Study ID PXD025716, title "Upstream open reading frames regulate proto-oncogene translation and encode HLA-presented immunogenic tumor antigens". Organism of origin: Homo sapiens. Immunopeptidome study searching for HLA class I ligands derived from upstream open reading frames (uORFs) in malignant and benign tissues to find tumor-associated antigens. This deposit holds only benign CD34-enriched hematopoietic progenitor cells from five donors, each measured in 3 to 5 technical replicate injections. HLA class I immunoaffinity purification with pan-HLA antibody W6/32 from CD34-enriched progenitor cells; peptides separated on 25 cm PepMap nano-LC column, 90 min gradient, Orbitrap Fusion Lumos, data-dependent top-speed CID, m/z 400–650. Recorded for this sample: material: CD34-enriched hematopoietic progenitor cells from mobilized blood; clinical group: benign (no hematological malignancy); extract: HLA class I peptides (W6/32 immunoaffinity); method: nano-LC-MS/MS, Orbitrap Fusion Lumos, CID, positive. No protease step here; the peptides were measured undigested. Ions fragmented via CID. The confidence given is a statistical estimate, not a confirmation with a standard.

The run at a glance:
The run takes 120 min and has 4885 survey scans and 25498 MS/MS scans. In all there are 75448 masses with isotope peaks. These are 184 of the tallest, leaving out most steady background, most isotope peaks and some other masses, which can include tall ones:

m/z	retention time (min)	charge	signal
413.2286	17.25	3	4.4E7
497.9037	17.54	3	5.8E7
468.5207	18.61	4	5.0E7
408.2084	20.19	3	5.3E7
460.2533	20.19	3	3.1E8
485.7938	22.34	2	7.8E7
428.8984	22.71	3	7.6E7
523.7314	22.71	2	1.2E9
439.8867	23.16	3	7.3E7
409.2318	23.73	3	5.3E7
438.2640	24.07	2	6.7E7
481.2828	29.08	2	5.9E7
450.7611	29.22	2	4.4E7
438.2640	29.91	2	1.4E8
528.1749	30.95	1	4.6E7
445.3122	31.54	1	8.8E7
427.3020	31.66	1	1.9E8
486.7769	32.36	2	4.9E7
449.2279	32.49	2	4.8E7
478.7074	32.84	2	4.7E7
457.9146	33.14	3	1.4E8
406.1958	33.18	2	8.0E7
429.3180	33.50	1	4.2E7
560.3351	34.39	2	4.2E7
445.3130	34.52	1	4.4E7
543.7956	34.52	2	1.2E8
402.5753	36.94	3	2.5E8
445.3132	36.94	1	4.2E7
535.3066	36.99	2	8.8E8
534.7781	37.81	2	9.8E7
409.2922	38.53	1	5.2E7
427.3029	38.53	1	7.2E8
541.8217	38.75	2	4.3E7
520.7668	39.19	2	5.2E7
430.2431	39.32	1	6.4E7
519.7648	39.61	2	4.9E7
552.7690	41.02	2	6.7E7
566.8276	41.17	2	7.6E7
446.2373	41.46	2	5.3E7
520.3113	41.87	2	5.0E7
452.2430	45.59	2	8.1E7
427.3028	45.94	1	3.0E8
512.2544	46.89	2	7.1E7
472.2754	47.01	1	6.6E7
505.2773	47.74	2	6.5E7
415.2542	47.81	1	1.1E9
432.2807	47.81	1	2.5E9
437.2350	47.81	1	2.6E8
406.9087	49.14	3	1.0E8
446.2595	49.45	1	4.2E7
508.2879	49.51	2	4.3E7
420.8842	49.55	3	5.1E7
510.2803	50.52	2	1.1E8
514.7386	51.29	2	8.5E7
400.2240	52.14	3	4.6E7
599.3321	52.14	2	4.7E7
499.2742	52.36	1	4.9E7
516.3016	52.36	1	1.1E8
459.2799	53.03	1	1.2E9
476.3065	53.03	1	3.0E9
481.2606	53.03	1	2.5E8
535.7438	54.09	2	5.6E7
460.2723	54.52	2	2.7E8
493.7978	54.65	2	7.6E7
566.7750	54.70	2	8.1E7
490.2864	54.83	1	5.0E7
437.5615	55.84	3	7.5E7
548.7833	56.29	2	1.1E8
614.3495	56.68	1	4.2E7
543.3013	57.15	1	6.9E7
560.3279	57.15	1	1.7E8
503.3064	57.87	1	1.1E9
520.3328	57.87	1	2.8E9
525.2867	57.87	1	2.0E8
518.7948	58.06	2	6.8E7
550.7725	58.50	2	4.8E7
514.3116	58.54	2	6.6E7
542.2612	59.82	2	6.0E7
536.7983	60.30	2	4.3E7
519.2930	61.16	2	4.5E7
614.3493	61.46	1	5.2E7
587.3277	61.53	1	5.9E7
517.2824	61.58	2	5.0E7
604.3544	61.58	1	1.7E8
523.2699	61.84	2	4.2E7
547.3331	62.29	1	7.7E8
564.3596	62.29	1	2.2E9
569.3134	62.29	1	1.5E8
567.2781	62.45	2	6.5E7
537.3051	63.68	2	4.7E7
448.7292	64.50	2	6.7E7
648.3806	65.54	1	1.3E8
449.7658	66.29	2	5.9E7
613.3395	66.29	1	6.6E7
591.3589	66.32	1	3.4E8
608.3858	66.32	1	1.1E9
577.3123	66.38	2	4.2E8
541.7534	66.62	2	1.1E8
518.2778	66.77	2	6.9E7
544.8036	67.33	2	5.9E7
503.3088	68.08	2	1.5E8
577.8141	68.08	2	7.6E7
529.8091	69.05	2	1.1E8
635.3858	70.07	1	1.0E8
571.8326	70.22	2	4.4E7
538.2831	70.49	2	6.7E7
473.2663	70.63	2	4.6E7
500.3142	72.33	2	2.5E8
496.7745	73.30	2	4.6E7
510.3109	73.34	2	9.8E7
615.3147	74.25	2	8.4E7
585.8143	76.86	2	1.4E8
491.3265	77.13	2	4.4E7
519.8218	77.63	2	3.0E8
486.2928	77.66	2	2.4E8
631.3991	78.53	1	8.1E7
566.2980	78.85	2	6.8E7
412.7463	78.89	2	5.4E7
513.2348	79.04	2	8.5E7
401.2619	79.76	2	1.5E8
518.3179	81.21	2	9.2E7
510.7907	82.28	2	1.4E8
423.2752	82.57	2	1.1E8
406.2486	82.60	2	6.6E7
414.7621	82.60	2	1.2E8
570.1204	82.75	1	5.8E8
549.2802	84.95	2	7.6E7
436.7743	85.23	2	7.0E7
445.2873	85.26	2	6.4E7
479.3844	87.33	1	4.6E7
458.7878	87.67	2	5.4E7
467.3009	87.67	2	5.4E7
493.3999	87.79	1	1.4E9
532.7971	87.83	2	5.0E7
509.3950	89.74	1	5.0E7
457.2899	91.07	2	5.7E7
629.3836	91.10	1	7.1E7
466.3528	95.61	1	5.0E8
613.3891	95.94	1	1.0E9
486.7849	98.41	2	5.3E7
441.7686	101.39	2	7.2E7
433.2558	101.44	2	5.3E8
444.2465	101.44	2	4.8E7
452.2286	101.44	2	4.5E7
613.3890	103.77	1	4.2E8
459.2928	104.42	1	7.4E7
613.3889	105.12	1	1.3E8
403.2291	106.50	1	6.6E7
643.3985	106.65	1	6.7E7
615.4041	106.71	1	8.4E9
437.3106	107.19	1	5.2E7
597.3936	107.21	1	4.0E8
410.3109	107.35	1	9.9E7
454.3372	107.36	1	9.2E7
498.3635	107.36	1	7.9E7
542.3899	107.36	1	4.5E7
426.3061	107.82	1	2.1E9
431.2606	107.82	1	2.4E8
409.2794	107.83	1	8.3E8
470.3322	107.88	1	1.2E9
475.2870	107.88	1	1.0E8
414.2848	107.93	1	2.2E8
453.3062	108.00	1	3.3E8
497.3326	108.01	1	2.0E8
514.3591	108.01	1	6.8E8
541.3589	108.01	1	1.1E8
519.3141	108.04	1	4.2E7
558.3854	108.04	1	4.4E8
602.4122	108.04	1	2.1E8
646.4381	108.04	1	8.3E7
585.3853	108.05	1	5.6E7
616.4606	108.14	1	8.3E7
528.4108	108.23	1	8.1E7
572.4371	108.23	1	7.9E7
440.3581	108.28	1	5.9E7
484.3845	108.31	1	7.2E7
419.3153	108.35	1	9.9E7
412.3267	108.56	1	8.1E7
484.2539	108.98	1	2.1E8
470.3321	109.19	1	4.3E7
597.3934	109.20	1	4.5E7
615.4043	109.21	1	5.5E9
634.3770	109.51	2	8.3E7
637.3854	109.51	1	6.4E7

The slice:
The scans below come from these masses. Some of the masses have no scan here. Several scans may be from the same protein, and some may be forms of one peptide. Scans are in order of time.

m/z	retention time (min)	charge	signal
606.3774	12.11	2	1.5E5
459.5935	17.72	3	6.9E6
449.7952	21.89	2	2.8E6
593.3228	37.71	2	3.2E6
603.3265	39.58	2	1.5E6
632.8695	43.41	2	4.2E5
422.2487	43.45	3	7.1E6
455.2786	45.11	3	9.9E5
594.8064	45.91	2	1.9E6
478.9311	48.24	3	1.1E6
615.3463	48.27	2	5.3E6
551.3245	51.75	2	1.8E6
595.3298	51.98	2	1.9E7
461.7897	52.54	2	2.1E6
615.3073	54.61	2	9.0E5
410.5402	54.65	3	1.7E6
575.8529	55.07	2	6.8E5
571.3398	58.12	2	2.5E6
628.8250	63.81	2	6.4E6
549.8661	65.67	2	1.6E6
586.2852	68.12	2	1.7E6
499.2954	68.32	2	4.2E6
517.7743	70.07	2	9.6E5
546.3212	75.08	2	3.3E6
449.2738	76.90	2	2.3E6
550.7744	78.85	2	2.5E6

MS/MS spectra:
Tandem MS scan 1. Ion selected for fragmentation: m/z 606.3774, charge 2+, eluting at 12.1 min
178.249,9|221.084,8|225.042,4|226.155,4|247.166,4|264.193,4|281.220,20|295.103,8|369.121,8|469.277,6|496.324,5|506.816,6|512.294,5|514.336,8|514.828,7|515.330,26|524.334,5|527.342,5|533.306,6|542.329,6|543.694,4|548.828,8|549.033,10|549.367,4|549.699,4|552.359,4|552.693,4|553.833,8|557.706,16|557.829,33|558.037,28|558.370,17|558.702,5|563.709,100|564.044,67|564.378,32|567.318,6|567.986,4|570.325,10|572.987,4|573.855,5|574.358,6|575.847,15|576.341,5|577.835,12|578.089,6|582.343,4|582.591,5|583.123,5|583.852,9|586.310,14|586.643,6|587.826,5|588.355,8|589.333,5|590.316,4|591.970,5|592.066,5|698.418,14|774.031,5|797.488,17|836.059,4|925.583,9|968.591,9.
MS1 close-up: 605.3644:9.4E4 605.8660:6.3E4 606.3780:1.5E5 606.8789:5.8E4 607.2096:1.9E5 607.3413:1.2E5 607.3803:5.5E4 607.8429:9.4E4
Ion assignments:
ion	m/z
y4	469.277
y5 +T	570.325
y6 +K	698.418
y7 +V	797.488
y8 +K	925.583
y9^2 +K	527.342
b5	514.336
b9	968.591
y2-H2O	226.155
b5-H2O	496.324
Peptide candidates:
#1 SAKKVKTPQPK | 90%

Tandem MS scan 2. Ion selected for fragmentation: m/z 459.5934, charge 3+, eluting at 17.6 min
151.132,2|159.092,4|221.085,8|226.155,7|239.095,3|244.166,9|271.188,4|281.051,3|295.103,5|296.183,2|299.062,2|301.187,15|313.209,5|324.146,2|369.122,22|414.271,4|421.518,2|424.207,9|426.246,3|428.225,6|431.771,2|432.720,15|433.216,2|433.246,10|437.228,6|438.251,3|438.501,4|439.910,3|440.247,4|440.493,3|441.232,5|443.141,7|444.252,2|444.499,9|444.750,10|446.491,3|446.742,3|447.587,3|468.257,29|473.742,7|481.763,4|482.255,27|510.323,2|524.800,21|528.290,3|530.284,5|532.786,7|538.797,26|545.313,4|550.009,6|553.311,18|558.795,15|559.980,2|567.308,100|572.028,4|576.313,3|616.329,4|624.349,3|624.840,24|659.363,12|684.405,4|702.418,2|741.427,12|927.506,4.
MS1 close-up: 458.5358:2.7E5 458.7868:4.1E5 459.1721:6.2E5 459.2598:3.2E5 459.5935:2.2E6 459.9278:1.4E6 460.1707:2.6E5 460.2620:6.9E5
Ion assignments:
ion	m/z
y2 +PK	244.166
y3 +G	301.187
y4 +L	414.271
y7 +GNV	684.405
y8 +G	741.427
y9 +W	927.506
y10^2 +H	532.786
b2 +RR	313.209
b7^2	432.720
b8^2 +V	482.255
b9^2 +L	538.797
b10^2 +G	567.308
y2-H2O	226.155
b2-NH3	296.183
b3-NH3	433.246
b7-NH3^2	424.207
b8-NH3^2	473.742
b9-NH3^2	530.284
b10-NH3^2	558.795
int(HW)	324.146
immonium W	159.092
Peptide candidates:
#1 RRHWGGNVLGPK | 99%

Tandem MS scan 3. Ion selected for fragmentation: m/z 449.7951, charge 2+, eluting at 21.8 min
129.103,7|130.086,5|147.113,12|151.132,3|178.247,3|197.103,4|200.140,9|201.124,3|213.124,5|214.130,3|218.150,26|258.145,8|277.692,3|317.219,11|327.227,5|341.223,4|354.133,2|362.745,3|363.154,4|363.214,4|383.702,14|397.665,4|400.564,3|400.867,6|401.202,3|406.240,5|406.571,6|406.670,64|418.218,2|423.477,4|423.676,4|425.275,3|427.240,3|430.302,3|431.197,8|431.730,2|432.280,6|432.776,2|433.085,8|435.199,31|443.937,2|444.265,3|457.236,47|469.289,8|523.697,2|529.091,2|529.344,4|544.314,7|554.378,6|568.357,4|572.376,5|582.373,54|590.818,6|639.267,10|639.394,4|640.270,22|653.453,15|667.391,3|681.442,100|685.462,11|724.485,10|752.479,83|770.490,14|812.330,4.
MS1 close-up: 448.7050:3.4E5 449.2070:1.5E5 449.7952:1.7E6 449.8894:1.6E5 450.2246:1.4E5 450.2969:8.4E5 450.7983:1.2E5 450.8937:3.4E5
Ion assignments:
ion	m/z
y1 +K	147.113
y2 +A	218.150
y3 +V	317.219
y4 +I	430.302
y6 +AA	572.376
y7 +L	685.462
b2 +GR	214.130
b5 +LAA	469.289
b6 +I	582.373
b7 +V	681.442
b7^2	341.223
b8 +A	752.479
y1-H2O	129.103
y1-NH3	130.086
y2-H2O	200.140
y2-NH3	201.124
b2-NH3	197.103
a6	554.378
a8	724.485
Peptide candidates:
#1 GRLAAIVAK | 99%

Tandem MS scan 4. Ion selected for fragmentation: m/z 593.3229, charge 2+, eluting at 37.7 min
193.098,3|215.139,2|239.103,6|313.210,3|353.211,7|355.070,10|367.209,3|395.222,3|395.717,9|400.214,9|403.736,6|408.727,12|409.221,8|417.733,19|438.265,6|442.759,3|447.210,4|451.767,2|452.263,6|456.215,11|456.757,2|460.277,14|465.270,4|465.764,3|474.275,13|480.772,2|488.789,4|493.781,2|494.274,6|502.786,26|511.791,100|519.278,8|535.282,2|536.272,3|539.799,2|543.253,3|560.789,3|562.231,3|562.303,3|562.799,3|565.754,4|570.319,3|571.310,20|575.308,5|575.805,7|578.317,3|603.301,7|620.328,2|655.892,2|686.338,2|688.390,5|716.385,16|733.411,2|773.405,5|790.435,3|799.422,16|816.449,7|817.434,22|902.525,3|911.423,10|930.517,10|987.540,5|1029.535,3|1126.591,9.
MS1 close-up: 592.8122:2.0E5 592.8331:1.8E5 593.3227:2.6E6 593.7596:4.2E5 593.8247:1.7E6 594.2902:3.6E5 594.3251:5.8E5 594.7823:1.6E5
Ion assignments:
ion	m/z
y2 +GY	239.103
y9	1029.535
b2 +RR	313.210
b5 +SGY	620.328
b6 +I	733.411
b6^2	367.209
b7^2 +T	417.733
b8^2 +I	474.275
b9^2 +G	502.786
b5-NH3	603.301
b6-NH3	716.385
b7-H2O	816.449
b7-NH3	817.434
b7-H2O^2	408.727
b7-NH3^2	409.221
b8-NH3	930.517
b8-H2O^2	465.270
b8-NH3^2	465.764
b9-NH3	987.540
b9-H2O^2	493.781
b9-NH3^2	494.274
Peptide candidates:
#1 RRSGYITIGY | 99%

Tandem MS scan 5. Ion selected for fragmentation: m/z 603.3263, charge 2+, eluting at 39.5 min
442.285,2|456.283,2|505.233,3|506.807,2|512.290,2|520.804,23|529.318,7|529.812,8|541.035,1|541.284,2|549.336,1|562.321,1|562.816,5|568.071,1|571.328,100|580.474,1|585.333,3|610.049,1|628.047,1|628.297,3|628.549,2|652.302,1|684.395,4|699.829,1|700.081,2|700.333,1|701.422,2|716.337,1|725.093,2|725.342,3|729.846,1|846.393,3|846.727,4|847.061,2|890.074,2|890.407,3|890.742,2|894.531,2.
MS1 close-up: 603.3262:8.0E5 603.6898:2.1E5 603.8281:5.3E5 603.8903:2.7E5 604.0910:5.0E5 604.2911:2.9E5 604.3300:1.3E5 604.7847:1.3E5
Ion assignments:
ion	m/z
y4	505.233
y5 +F	652.302
b5	701.422
b7^2 +PI	456.283
b8^2 +E	520.804
b5-NH3	684.395
b7-NH3	894.531
b8-NH3^2	512.290
p-CH4SO^2	571.328
Peptide candidates:
#1 RRIQFPIEM(+15.99) | 99%

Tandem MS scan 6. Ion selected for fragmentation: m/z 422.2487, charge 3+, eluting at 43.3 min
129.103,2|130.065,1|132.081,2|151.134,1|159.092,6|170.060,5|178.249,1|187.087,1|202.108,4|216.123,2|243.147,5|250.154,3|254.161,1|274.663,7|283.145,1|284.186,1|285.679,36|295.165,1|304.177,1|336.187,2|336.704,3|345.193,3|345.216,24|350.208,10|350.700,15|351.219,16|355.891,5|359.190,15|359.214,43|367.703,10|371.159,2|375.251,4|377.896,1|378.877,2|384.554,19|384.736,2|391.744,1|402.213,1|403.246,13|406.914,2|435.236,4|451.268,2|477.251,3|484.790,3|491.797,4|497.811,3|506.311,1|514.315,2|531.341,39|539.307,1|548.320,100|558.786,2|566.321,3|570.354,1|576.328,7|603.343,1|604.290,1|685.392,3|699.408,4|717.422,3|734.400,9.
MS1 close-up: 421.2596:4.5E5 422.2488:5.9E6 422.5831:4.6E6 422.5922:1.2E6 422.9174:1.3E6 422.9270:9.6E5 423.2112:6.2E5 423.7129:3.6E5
Ion assignments:
ion	m/z
y2 +YI	295.165
y3 +R	451.268
y4 +P	548.320
y4^2	274.663
y5 +W	734.400
y5^2	367.703
b2 +RF	304.177
b3 +V	403.246
b4 +K	531.341
b5 +W	717.422
b5^2	359.214
y5-NH3^2	359.190
b4-NH3	514.315
b5-H2O	699.408
b5-H2O^2	350.208
b5-NH3^2	350.700
a3	375.251
int(PR)	254.161
immonium W	159.092
Peptide candidates:
#1 RFVKWPRYI | 99%

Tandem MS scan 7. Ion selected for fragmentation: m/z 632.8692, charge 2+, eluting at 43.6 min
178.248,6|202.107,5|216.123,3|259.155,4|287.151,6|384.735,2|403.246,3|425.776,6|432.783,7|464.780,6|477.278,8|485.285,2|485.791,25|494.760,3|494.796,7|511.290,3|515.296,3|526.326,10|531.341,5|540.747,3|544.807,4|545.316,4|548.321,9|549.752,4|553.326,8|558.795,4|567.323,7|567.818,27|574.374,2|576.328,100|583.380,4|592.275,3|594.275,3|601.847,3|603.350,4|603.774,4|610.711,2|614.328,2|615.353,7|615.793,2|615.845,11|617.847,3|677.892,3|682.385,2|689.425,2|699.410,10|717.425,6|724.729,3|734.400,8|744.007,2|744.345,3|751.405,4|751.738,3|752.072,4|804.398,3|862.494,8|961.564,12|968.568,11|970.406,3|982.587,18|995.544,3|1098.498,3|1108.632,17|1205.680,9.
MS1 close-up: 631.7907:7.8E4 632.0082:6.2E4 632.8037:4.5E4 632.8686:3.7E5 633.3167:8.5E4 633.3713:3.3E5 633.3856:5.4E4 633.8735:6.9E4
The same neutral mass as scan 6, at another charge and at about the same time. The peaks in common include scan 6's b3, b4, b5, y4 and y5.
Ion assignments:
ion	m/z
y4	548.321
y5 +W	734.400
y6 +K	862.494
y7 +V	961.564
y8 +F	1108.632
b3 +RFV	403.246
b4 +K	531.341
b5 +W	717.425
b7^2 +PR	485.791
b8^2 +Y	567.323
b2-NH3	287.151
b5-H2O	699.410
b7-NH3^2	477.278
a5	689.425
Peptide candidates:
#1 RFVKWPRYI | 99%

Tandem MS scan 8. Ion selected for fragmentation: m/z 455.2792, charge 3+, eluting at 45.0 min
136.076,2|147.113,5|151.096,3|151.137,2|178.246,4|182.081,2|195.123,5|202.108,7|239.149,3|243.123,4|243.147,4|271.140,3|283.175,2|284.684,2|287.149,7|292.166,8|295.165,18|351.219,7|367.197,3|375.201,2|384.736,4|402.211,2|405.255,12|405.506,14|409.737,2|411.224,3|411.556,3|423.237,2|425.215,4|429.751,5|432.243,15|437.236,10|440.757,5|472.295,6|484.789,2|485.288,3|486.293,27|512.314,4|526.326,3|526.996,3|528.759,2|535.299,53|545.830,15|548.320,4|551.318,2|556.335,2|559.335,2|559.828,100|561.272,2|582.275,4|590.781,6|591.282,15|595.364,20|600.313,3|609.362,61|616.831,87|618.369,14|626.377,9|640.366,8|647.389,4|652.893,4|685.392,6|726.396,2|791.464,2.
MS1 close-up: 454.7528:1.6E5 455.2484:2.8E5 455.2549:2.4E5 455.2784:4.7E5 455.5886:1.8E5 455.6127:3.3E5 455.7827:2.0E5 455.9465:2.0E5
Ion assignments:
ion	m/z
y1 +K	147.113
y7	791.464
b7^2	429.751
b8^2 +I	486.293
b9^2 +F	559.828
b10^2 +V	609.362
y10-H2O^2	595.364
b4-NH3	556.335
b9-NH3^2	551.318
Peptide candidates:
#1 RRFIPTSIFVK | 95%

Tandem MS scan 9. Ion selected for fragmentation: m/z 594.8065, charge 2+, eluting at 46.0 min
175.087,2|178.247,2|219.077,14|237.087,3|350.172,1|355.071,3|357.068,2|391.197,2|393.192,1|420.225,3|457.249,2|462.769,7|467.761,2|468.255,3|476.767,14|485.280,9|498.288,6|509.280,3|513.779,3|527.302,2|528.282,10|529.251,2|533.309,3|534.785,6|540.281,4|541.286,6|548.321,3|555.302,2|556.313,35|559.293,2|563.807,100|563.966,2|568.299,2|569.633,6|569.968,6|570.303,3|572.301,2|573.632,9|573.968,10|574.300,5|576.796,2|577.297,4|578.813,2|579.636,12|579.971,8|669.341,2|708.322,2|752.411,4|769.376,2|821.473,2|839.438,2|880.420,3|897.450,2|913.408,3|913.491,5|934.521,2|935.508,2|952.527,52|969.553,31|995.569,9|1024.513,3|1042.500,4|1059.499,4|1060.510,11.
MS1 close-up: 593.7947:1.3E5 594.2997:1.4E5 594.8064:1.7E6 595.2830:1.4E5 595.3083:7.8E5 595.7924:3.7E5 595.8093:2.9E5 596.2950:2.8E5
Ion assignments:
ion	m/z
y2 +MS	237.087
y3 +L	350.172
y7	897.450
y8 +Y	1060.510
b6	839.438
b6^2	420.225
b7 +L	952.527
b7^2	476.767
y2-H2O	219.077
y7-NH3	880.420
y8-H2O	1042.500
b7-H2O	934.521
b7-NH3	935.508
b7-H2O^2	467.761
b7-NH3^2	468.255
Peptide candidates:
#1 KYEYRVLMS | 70%

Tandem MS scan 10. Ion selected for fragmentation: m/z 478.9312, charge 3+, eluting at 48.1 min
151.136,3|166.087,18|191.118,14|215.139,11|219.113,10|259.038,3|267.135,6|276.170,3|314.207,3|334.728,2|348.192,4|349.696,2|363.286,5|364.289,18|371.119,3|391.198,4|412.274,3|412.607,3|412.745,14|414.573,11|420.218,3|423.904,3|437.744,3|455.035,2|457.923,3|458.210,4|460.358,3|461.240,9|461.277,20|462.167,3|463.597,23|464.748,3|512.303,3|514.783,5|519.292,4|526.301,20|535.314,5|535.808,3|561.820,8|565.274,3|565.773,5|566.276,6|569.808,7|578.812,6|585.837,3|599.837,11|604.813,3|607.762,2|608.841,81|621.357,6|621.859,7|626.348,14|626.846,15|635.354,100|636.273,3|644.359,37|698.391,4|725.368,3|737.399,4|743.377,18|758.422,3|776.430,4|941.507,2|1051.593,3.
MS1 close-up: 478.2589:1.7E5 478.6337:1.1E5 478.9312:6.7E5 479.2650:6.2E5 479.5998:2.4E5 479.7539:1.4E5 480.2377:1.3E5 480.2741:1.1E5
Ion assignments:
ion	m/z
y1 +F	166.087
y5	698.391
y5^2	349.696
y7 +DK	941.507
y9^2 +FK	608.841
y10^2 +A	644.359
b2 +FA	219.113
b6	737.399
b8^2 +YK	514.783
b9^2 +Q	578.812
b10^2 +I	635.354
y8-H2O	1051.593
y8-H2O^2	526.301
y9-H2O^2	599.837
b9-H2O^2	569.808
b10-H2O^2	626.348
b10-NH3^2	626.846
a2	191.118
int(FK)	276.170
int(FKD)	391.198
int(FKDK)	519.292
Peptide candidates:
#1 FAFKDKYKQIF | 60%
#2 FAFKDKYKQLF | 35%
I/L variants: identical fragment masses.

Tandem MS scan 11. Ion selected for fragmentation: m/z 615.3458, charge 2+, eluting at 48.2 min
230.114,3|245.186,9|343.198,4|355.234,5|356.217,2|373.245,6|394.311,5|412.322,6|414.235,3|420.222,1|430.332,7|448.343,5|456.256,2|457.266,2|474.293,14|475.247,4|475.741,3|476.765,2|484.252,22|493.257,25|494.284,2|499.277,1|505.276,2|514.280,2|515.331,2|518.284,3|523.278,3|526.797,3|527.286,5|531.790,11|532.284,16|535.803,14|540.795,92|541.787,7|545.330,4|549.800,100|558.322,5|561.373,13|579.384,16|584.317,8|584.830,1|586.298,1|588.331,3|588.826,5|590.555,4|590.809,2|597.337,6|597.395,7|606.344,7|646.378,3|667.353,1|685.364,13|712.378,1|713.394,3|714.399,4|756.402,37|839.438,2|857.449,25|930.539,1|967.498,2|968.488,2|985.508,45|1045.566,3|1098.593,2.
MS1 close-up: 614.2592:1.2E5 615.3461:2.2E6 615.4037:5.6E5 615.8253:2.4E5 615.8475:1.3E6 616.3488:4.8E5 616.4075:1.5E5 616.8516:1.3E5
Ion assignments:
ion	m/z
y2 +LL	245.186
y3 +Q	373.245
y4 +T	474.293
y5 +A	545.330
y6 +T	646.378
y8 +RQ	930.539
y9 +D	1045.566
b4	456.256
b5 +Q	584.317
b6 +T	685.364
b7 +A	756.402
b8 +T	857.449
b9 +Q	985.508
b9^2	493.257
b10 +L	1098.593
b10^2	549.800
y3-H2O	355.234
y3-NH3	356.217
y4-NH3	457.266
y9-H2O^2	514.280
b6-H2O	667.353
b8-H2O	839.438
b8-H2O^2	420.222
b9-H2O	967.498
b9-NH3	968.488
b9-H2O^2	484.252
b10-H2O^2	540.795
p-H2O^2	606.344
int(QT)	230.114
int(TQL)	343.198
int(ATQL)	414.235
Peptide candidates:
#1 ALDRQTATQLL | 99%

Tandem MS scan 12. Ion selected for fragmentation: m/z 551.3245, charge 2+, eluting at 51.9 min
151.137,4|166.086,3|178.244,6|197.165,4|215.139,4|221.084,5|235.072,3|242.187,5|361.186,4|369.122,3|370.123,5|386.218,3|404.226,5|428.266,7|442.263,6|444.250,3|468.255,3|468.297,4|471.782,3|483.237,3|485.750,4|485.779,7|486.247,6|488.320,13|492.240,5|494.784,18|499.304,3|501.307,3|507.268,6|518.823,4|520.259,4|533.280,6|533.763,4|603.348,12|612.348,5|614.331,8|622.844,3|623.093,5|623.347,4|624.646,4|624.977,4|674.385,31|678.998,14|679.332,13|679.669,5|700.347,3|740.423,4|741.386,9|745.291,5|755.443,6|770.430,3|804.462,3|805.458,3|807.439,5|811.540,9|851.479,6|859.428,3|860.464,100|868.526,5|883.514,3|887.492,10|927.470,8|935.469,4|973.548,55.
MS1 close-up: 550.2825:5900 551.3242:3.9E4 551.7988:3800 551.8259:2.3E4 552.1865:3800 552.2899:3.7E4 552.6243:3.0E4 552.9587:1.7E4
Ion assignments:
ion	m/z
y4	488.320
y5 +D	603.348
y6 +A	674.385
y7 +W	860.464
y8 +L	973.548
b2 +KL	242.187
b3 +W	428.266
b4 +A	499.304
b5 +D	614.331
b6 +R	770.430
b7 +I	883.514
b7^2	442.263
b8^2 +S	485.779
Peptide candidates:
#1 KLWADRISL | 99%

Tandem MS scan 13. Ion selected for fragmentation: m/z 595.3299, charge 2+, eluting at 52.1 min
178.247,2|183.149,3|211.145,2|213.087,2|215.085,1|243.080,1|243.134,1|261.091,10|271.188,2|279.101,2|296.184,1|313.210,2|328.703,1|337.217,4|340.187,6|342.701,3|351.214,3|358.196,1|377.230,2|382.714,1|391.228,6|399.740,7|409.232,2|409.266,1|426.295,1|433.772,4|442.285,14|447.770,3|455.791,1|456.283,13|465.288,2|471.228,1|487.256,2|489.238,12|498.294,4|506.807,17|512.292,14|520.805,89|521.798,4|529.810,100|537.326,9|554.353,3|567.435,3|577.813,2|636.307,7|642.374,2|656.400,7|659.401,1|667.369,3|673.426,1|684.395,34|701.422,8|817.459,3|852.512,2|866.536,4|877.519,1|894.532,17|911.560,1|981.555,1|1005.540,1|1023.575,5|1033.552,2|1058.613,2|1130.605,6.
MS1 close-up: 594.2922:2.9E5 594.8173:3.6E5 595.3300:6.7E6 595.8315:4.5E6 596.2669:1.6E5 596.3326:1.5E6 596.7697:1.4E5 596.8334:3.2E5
Compared with scan 5, the neutral mass is about 15.99 Da lighter. Recurring here: that scan's b5, b7^2 and b8^2. Moved by the same mass: that scan's y4 to 489.238, y5 to 636.307.
Ion assignments:
ion	m/z
y2 +EM	279.101
y4 +PI	489.238
y5 +F	636.307
y8 +RIQ	1033.552
b2 +RR	313.210
b3 +I	426.295
b4 +Q	554.353
b5 +F	701.422
b5^2	351.214
b6^2 +P	399.740
b7 +I	911.560
b7^2	456.283
b8^2 +E	520.805
y2-H2O	261.091
y4-H2O	471.228
b2-NH3	296.184
b3-NH3	409.266
b4-NH3	537.326
b5-NH3	684.395
b5-NH3^2	342.701
b6-NH3^2	391.228
b7-NH3	894.532
b7-NH3^2	447.770
b8-NH3	1023.575
b8-NH3^2	512.292
a5	673.426
int(PI-CO)	183.149
int(PI)	211.145
int(IE)	243.134
int(PIE)	340.187
int(FPIE)	487.256
Peptide candidates:
#1 RRIQFPIEM | 99%

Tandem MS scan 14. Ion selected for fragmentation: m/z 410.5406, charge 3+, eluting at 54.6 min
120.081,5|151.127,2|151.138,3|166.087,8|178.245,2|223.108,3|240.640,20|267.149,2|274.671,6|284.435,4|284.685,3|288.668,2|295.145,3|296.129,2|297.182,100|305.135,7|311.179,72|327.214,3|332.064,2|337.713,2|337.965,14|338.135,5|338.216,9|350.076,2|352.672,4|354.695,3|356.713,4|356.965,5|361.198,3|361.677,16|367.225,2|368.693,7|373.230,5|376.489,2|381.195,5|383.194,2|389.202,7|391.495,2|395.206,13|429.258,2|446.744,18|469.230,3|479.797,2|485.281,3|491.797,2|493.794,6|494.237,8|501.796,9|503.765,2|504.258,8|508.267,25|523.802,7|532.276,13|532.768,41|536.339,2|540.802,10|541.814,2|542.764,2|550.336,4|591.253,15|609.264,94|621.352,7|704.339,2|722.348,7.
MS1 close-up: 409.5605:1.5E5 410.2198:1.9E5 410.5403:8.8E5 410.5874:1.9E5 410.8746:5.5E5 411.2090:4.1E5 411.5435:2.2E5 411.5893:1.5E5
Ion assignments:
ion	m/z
y1 +F	166.087
y2 +G	223.108
y3 +D	338.135
y4 +R	494.237
y5 +D	609.264
y5^2	305.135
y6 +L	722.348
y6^2	361.677
b3 +GRF	361.198
b4 +F	508.267
b5 +L	621.352
b5^2	311.179
b6^2 +D	368.693
b7^2 +R	446.744
b8^2 +D	504.258
b9^2 +G	532.768
y5-H2O	591.253
y5-H2O^2	296.129
y6-H2O	704.339
y6-H2O^2	352.672
int(FF-CO)	267.149
int(FF)	295.145
immonium F	120.081
Peptide candidates:
#1 GRFFLDRDGF | 85%
#2 GRFFIDRDGF | 10%
I/L variants: identical fragment masses.

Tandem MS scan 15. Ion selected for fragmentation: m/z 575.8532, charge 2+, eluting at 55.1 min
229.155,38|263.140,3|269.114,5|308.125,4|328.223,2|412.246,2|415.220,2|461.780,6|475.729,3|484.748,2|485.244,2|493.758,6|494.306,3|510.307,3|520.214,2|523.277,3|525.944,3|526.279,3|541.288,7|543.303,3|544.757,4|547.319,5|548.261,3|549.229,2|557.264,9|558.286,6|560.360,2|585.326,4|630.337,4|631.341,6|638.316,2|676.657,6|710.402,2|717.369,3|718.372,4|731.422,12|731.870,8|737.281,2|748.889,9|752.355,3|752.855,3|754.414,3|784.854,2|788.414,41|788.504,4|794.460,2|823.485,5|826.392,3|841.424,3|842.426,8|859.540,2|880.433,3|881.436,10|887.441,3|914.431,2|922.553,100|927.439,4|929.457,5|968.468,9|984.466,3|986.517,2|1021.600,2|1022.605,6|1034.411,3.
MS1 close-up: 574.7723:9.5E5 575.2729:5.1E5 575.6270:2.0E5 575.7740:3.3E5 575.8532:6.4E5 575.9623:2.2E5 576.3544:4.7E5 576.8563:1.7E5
Ion assignments:
ion	m/z
y2 +PL	229.155
y3 +V	328.223
y7	788.504
y8 +A	859.540
y9 +Y	1022.605
b6	710.402
b7 +L	823.485
b7^2	412.246
b8 +V	922.553
b8^2	461.780
b9^2 +P	510.307
int(PLHLV)	560.360
Peptide candidates:
#1 KYAPLHLVPL | 99%

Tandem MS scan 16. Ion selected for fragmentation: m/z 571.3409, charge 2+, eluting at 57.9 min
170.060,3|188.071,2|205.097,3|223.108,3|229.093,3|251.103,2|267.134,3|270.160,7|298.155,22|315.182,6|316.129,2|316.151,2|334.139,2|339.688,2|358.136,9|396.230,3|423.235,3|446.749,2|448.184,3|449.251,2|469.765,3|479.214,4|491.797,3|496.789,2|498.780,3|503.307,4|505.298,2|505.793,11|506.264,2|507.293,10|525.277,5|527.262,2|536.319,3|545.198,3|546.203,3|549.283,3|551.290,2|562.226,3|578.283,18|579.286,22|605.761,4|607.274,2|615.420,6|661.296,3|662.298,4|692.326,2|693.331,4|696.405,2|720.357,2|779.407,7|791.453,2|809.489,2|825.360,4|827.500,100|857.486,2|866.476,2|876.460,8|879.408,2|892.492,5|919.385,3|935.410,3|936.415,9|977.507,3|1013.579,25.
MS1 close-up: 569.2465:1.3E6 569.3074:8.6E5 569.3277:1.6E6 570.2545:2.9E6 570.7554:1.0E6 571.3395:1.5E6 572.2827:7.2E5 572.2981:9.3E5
Ion assignments:
ion	m/z
y5	615.420
y7 +PD	827.500
y8 +W	1013.579
y8^2	507.293
b2 +KW	315.182
b4 +PD	527.262
b7^2 +RIT	449.251
b8^2 +L	505.793
y7-H2O	809.489
y8-NH3^2	498.780
b2-NH3	298.155
b8-H2O^2	496.789
int(PDRITL)	696.405
Peptide candidates:
#1 KWPDRITLL | 99%
Looks chimeric with: TDVYVNNEW/2 at m/z 570.25, with y1 205.097, b3 316.151, y2 334.139, y3 448.184, b4 479.214, y4 562.226, b5 578.283, y5 661.296, b6 692.326, b8 935.410

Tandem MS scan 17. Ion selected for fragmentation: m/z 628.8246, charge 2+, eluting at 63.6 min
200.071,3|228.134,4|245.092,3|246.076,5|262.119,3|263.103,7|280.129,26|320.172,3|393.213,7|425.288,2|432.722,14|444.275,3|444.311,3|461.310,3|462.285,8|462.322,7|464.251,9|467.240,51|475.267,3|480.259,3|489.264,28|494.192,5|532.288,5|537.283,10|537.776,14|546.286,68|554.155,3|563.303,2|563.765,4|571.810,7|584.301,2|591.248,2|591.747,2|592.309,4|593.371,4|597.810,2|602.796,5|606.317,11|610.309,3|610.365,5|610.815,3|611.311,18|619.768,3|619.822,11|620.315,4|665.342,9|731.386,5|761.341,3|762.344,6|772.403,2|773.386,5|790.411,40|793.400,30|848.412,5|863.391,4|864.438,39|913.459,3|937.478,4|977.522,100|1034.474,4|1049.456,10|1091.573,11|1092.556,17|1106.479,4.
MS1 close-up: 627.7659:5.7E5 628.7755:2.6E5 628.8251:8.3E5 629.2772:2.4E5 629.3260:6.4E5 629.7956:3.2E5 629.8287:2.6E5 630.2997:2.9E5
Ion assignments:
ion	m/z
y2 +NF	280.129
y3 +L	393.213
y4 +A	464.251
y5 +Q	592.309
y7 +PT	790.411
y8 +F	937.478
b2 +RY	320.172
b3 +F	467.240
b5 +PT	665.342
b6 +Q	793.400
b7 +A	864.438
b7^2	432.722
b8 +L	977.522
b8^2	489.264
b9 +N	1091.573
b9^2	546.286
y2-H2O	262.119
y2-NH3	263.103
y7-H2O	772.403
y7-NH3	773.386
b8-H2O^2	480.259
b9-H2O^2	537.283
b9-NH3^2	537.776
p-H2O^2	619.822
p-NH3^2	620.315
int(LN)	228.134
Peptide candidates:
#1 RYFPTQALNF | 99%

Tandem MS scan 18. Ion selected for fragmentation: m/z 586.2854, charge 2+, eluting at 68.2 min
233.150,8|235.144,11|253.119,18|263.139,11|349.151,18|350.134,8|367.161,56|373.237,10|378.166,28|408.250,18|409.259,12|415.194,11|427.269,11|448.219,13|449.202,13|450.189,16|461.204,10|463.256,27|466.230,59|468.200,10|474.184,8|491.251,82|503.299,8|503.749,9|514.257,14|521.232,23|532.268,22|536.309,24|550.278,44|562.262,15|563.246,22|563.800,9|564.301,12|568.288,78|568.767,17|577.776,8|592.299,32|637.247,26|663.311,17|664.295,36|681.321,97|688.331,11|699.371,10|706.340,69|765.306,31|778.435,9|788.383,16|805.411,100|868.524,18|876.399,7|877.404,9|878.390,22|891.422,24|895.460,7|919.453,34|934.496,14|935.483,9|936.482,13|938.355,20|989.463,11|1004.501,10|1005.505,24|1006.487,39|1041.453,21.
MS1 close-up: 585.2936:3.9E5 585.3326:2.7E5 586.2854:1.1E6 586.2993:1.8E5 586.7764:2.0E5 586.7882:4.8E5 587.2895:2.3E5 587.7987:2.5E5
Ion assignments:
ion	m/z
y2 +SF	253.119
y3 +N	367.161
y4 +V	466.230
y6 +TN	681.321
b2 +VY	263.139
b3 +D	378.166
b4 +I	491.251
b5 +T	592.299
b6 +N	706.340
b7 +V	805.411
b8 +N	919.453
b9 +S	1006.487
y3-H2O	349.151
y3-NH3	350.134
y4-H2O	448.219
y4-NH3	449.202
y5-H2O	562.262
y5-NH3	563.246
y6-H2O	663.311
y6-NH3	664.295
y8-H2O	891.422
b6-H2O	688.331
b7-NH3	788.383
b9-NH3	989.463
a2	235.144
a4	463.256
a5	564.301
p-NH3^2	577.776
int(NVNS)	415.194
Peptide candidates:
#1 VYDITNVNSF | 99%

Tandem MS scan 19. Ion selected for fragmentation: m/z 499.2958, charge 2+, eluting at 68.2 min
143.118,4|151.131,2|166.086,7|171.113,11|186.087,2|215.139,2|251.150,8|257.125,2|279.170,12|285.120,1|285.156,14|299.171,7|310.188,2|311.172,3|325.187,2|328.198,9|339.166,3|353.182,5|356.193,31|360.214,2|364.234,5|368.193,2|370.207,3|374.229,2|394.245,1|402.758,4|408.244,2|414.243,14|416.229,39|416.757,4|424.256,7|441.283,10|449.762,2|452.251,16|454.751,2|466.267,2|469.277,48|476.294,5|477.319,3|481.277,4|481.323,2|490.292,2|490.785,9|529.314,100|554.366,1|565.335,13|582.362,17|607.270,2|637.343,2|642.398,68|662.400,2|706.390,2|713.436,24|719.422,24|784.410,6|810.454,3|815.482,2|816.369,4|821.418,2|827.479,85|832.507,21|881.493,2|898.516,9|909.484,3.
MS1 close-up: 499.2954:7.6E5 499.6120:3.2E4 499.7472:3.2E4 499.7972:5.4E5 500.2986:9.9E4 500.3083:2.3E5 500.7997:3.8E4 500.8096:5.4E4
Ion assignments:
ion	m/z
y1 +F	166.086
y2 +L	279.170
y3 +H	416.229
y4 +I	529.314
y5 +I	642.398
y6 +A	713.436
y7 +N	827.479
y7^2	414.243
y8 +A	898.516
y8^2	449.762
b2 +VA	171.113
b3 +N	285.156
b4 +A	356.193
b5 +I	469.277
b6 +I	582.362
b7 +H	719.422
b7^2	360.214
b8 +L	832.507
b8^2	416.757
y7-NH3	810.454
y8-NH3	881.493
b4-NH3	339.166
b5-NH3	452.251
b6-NH3	565.335
b8-NH3	815.482
b8-NH3^2	408.244
a2	143.118
a4	328.198
a5	441.283
a6	554.366
p-H2O^2	490.292
p-NH3^2	490.785
int(AN)	186.087
int(IH)	251.150
int(ANA)	257.125
int(NAI)	299.171
int(IIH)	364.234
int(ANAI)	370.207
int(IIHL)	477.319
Peptide candidates:
#1 VANAIIHLF | 99%

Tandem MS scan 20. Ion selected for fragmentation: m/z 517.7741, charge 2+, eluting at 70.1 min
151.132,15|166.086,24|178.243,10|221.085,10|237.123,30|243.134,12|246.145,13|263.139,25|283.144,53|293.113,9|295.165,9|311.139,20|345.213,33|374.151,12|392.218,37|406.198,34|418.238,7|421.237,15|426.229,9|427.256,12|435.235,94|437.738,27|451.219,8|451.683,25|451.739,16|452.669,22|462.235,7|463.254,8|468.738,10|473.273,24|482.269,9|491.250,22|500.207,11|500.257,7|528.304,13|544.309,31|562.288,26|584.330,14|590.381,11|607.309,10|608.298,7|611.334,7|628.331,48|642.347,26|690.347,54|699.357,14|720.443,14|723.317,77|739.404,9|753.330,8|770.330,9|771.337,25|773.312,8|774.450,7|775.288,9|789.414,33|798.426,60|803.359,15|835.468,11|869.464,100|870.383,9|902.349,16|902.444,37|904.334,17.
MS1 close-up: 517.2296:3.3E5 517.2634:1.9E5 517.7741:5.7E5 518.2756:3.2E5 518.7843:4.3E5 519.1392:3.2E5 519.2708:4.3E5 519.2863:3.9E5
Ion assignments:
ion	m/z
y1 +F	166.086
y2 +A	237.123
y4 +DV	451.219
b5	584.330
b6 +D	699.357
b7 +V	798.426
b8 +A	869.464
b8^2	435.235
b8-H2O^2	426.229
Peptide candidates:
#1 GRWALDVAF | 98%
Looks chimeric with: ALLETNPYL/2 at m/z 517.28, with y2 295.165, y3 392.218, b4 427.256, b5 528.304, y5 607.309, b6 642.347, b7 739.404

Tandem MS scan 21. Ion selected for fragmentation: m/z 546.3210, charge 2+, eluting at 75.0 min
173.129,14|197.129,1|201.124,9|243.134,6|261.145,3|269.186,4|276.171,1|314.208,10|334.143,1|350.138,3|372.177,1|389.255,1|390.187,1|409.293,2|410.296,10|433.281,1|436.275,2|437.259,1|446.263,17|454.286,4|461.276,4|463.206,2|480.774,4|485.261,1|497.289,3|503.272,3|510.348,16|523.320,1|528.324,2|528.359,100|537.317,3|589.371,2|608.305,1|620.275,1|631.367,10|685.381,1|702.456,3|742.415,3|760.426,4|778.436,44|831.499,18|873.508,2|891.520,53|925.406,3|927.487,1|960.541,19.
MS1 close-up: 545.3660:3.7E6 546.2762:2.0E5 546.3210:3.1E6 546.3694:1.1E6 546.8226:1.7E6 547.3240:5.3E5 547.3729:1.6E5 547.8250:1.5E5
Ion assignments:
ion	m/z
y2 +EL	261.145
y3 +E	390.187
y4 +L	503.272
y5 +K	631.367
y6 +F	778.436
y7 +I	891.520
y7^2	446.263
b2 +SL	201.124
b3 +I	314.208
b4 +F	461.276
b5 +K	589.371
b6 +L	702.456
b7 +E	831.499
b8 +E	960.541
b8^2	480.774
y2-H2O	243.134
y3-H2O	372.177
y4-H2O	485.261
y6-H2O	760.426
y7-H2O	873.508
y7-H2O^2	437.259
a2	173.129
a4	433.281
p-H2O^2	537.317
int(FK)	276.171
int(IFK)	389.255
Peptide candidates:
#1 SLIFKLEEL | 99%

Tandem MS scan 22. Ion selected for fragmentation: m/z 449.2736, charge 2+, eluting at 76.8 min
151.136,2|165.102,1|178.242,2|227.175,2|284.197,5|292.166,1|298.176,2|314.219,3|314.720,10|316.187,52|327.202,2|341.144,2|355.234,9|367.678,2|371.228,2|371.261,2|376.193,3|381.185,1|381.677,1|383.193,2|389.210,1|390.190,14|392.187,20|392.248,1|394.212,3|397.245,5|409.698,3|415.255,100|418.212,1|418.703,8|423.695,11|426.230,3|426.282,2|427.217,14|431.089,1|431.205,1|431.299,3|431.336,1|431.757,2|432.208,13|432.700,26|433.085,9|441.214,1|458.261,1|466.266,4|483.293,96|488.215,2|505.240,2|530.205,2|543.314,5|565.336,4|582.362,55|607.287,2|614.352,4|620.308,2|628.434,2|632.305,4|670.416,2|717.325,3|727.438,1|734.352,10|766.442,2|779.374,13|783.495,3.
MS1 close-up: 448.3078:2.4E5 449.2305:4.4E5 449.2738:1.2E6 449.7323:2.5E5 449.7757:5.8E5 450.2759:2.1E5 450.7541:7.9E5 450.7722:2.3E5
Ion assignments:
ion	m/z
y3 +PSL	316.187
y4 +V	415.255
y5 +Q	543.314
y6 +A	614.352
y7 +L	727.438
b3 +GLL	284.197
b4 +A	355.234
b5 +Q	483.293
b6 +V	582.362
b8 +PS	766.442
y3-H2O	298.176
y4-H2O	397.245
b5-NH3	466.266
b6-NH3	565.336
int(LL)	227.175
Peptide candidates:
#1 GLLAQVPSL | 90%
#2 ILGAQVPSL | 5%
The evidence is split between these peptides.

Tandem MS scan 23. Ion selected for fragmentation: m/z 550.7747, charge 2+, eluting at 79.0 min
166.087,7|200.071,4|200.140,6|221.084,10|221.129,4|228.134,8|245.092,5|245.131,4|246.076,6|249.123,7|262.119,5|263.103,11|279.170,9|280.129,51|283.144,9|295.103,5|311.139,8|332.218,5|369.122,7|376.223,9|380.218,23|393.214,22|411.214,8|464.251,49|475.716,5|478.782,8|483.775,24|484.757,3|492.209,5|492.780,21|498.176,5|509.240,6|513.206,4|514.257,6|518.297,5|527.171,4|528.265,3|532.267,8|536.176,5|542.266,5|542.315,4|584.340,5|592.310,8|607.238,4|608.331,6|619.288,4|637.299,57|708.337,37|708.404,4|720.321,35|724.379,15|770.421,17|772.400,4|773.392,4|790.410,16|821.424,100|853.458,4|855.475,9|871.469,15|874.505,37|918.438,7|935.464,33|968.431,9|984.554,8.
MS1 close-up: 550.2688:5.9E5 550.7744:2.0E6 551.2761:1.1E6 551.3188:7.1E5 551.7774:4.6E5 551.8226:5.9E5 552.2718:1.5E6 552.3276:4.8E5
Relative to scan 17, the neutral mass is about 156.10 Da lighter. Shared peaks include that scan's y2, y3, y4, y5 and y7. Moved by the same mass: that scan's b3 to 311.139 (b2 here), b5 to 509.240 (b4 here), b6 to 637.299 (b5 here), b7 to 708.337 (b6 here), b8 to 821.424 (b7 here).
Ion assignments:
ion	m/z
y1 +F	166.087
y2 +N	280.129
y3 +L	393.214
y4 +A	464.251
y5 +Q	592.310
y7 +PT	790.410
b2 +YF	311.139
b4 +PT	509.240
b5 +Q	637.299
b6 +A	708.337
b7 +L	821.424
b8 +N	935.464
y2-H2O	262.119
y2-NH3	263.103
y7-H2O	772.400
b5-H2O	619.288
b8-NH3	918.438
a2	283.144
p-NH3^2	542.266
int(FP)	245.131
Peptide candidates:
#1 YFPTQALNF | 99%
Looks chimeric with: NLDKLWTLV/2 at m/z 551.32, with b2 228.134, y3 332.218, y4 518.297, b5 584.340, b6 770.421, b7 871.469, y7 874.505, b8 984.554

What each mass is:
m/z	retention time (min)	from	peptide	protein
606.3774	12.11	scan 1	SAKKVKTPQPK	H1-3
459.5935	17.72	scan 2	RRHWGGNVLGPK	RPL7A
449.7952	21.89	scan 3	GRLAAIVAK	RPL13A
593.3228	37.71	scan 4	RRSGYITIGY	KCTD12
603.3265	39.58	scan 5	RRIQFPIEM(+15.99)	CYFIP1 (or a close relative)
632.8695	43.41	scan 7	RFVKWPRYI	RPL7A
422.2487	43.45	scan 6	RFVKWPRYI	RPL7A
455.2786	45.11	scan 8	RRFIPTSIFVK	TRAPPC11
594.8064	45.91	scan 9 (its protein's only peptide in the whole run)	KYEYRVLMS (uncertain)	USH2A, if the peptide is right (rests on one peptide)
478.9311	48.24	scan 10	FAFKDKYKQIF (I or L uncertain)	SLC25A5 (or a close relative)
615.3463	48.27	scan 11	ALDRQTATQLL	RPL7A
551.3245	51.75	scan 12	KLWADRISL	TRAPPC11
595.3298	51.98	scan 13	RRIQFPIEM	CYFIP1 (or a close relative)
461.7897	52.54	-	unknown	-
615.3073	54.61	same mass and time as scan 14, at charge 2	GRFFLDRDGF	KCTD12 (or a close relative)
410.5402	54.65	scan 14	GRFFLDRDGF	KCTD12 (or a close relative)
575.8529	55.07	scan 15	KYAPLHLVPL	CYFIP1 (or a close relative)
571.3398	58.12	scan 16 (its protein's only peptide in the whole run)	KWPDRITLL	PPP6C (rests on one peptide)
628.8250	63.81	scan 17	RYFPTQALNF	SLC25A5 (or a close relative)
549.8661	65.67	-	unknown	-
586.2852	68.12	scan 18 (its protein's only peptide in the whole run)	VYDITNVNSF	RAB6A (or a close relative) (rests on one peptide)
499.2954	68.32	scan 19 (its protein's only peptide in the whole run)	VANAIIHLF	CD52 (rests on one peptide)
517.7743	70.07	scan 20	GRWALDVAF	SLC35C2
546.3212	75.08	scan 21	SLIFKLEEL	SLC35C2
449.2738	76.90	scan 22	GLLAQVPSL	MROH6
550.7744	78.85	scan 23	YFPTQALNF	SLC25A5 (or a close relative)

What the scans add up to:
- Scans 2, 6, 7 and 11: 3 peptides of Large ribosomal subunit protein eL8 (RPL7A, P62424). These scans cover residues 53-61, 86-96 and 234-245 of its 266 residues.
- Scans 4 and 14: 2 peptides of BTB/POZ domain-containing protein KCTD12 (KCTD12, Q96CX2). These scans cover residues 78-87 and 205-214 of its 325 residues. 1 of the peptides could also come from a close relative.
- Scans 5, 13 and 15: 2 peptides of Cytoplasmic FMR1-interacting protein 1 (CYFIP1, Q7L576). These scans cover residues 634-642 and 1053-1062 of its 1253 residues. Each could also come from a close relative.
- Scans 8 and 12: 2 peptides of Trafficking protein particle complex subunit 11 (TRAPPC11, Q7Z392). These scans cover residues 563-571 and 1109-1119 of its 1133 residues.
- Scans 10, 17 and 23: 3 peptides of ADP/ATP translocase 2 (SLC25A5, P05141). These scans cover residues 80-99 of its 298 residues. Each could also come from a close relative.
- Scans 20 and 21: 2 peptides of Solute carrier family 35 member C2 (SLC35C2, Q9NQQ7). These scans cover residues 2-10 and 128-136 of its 365 residues.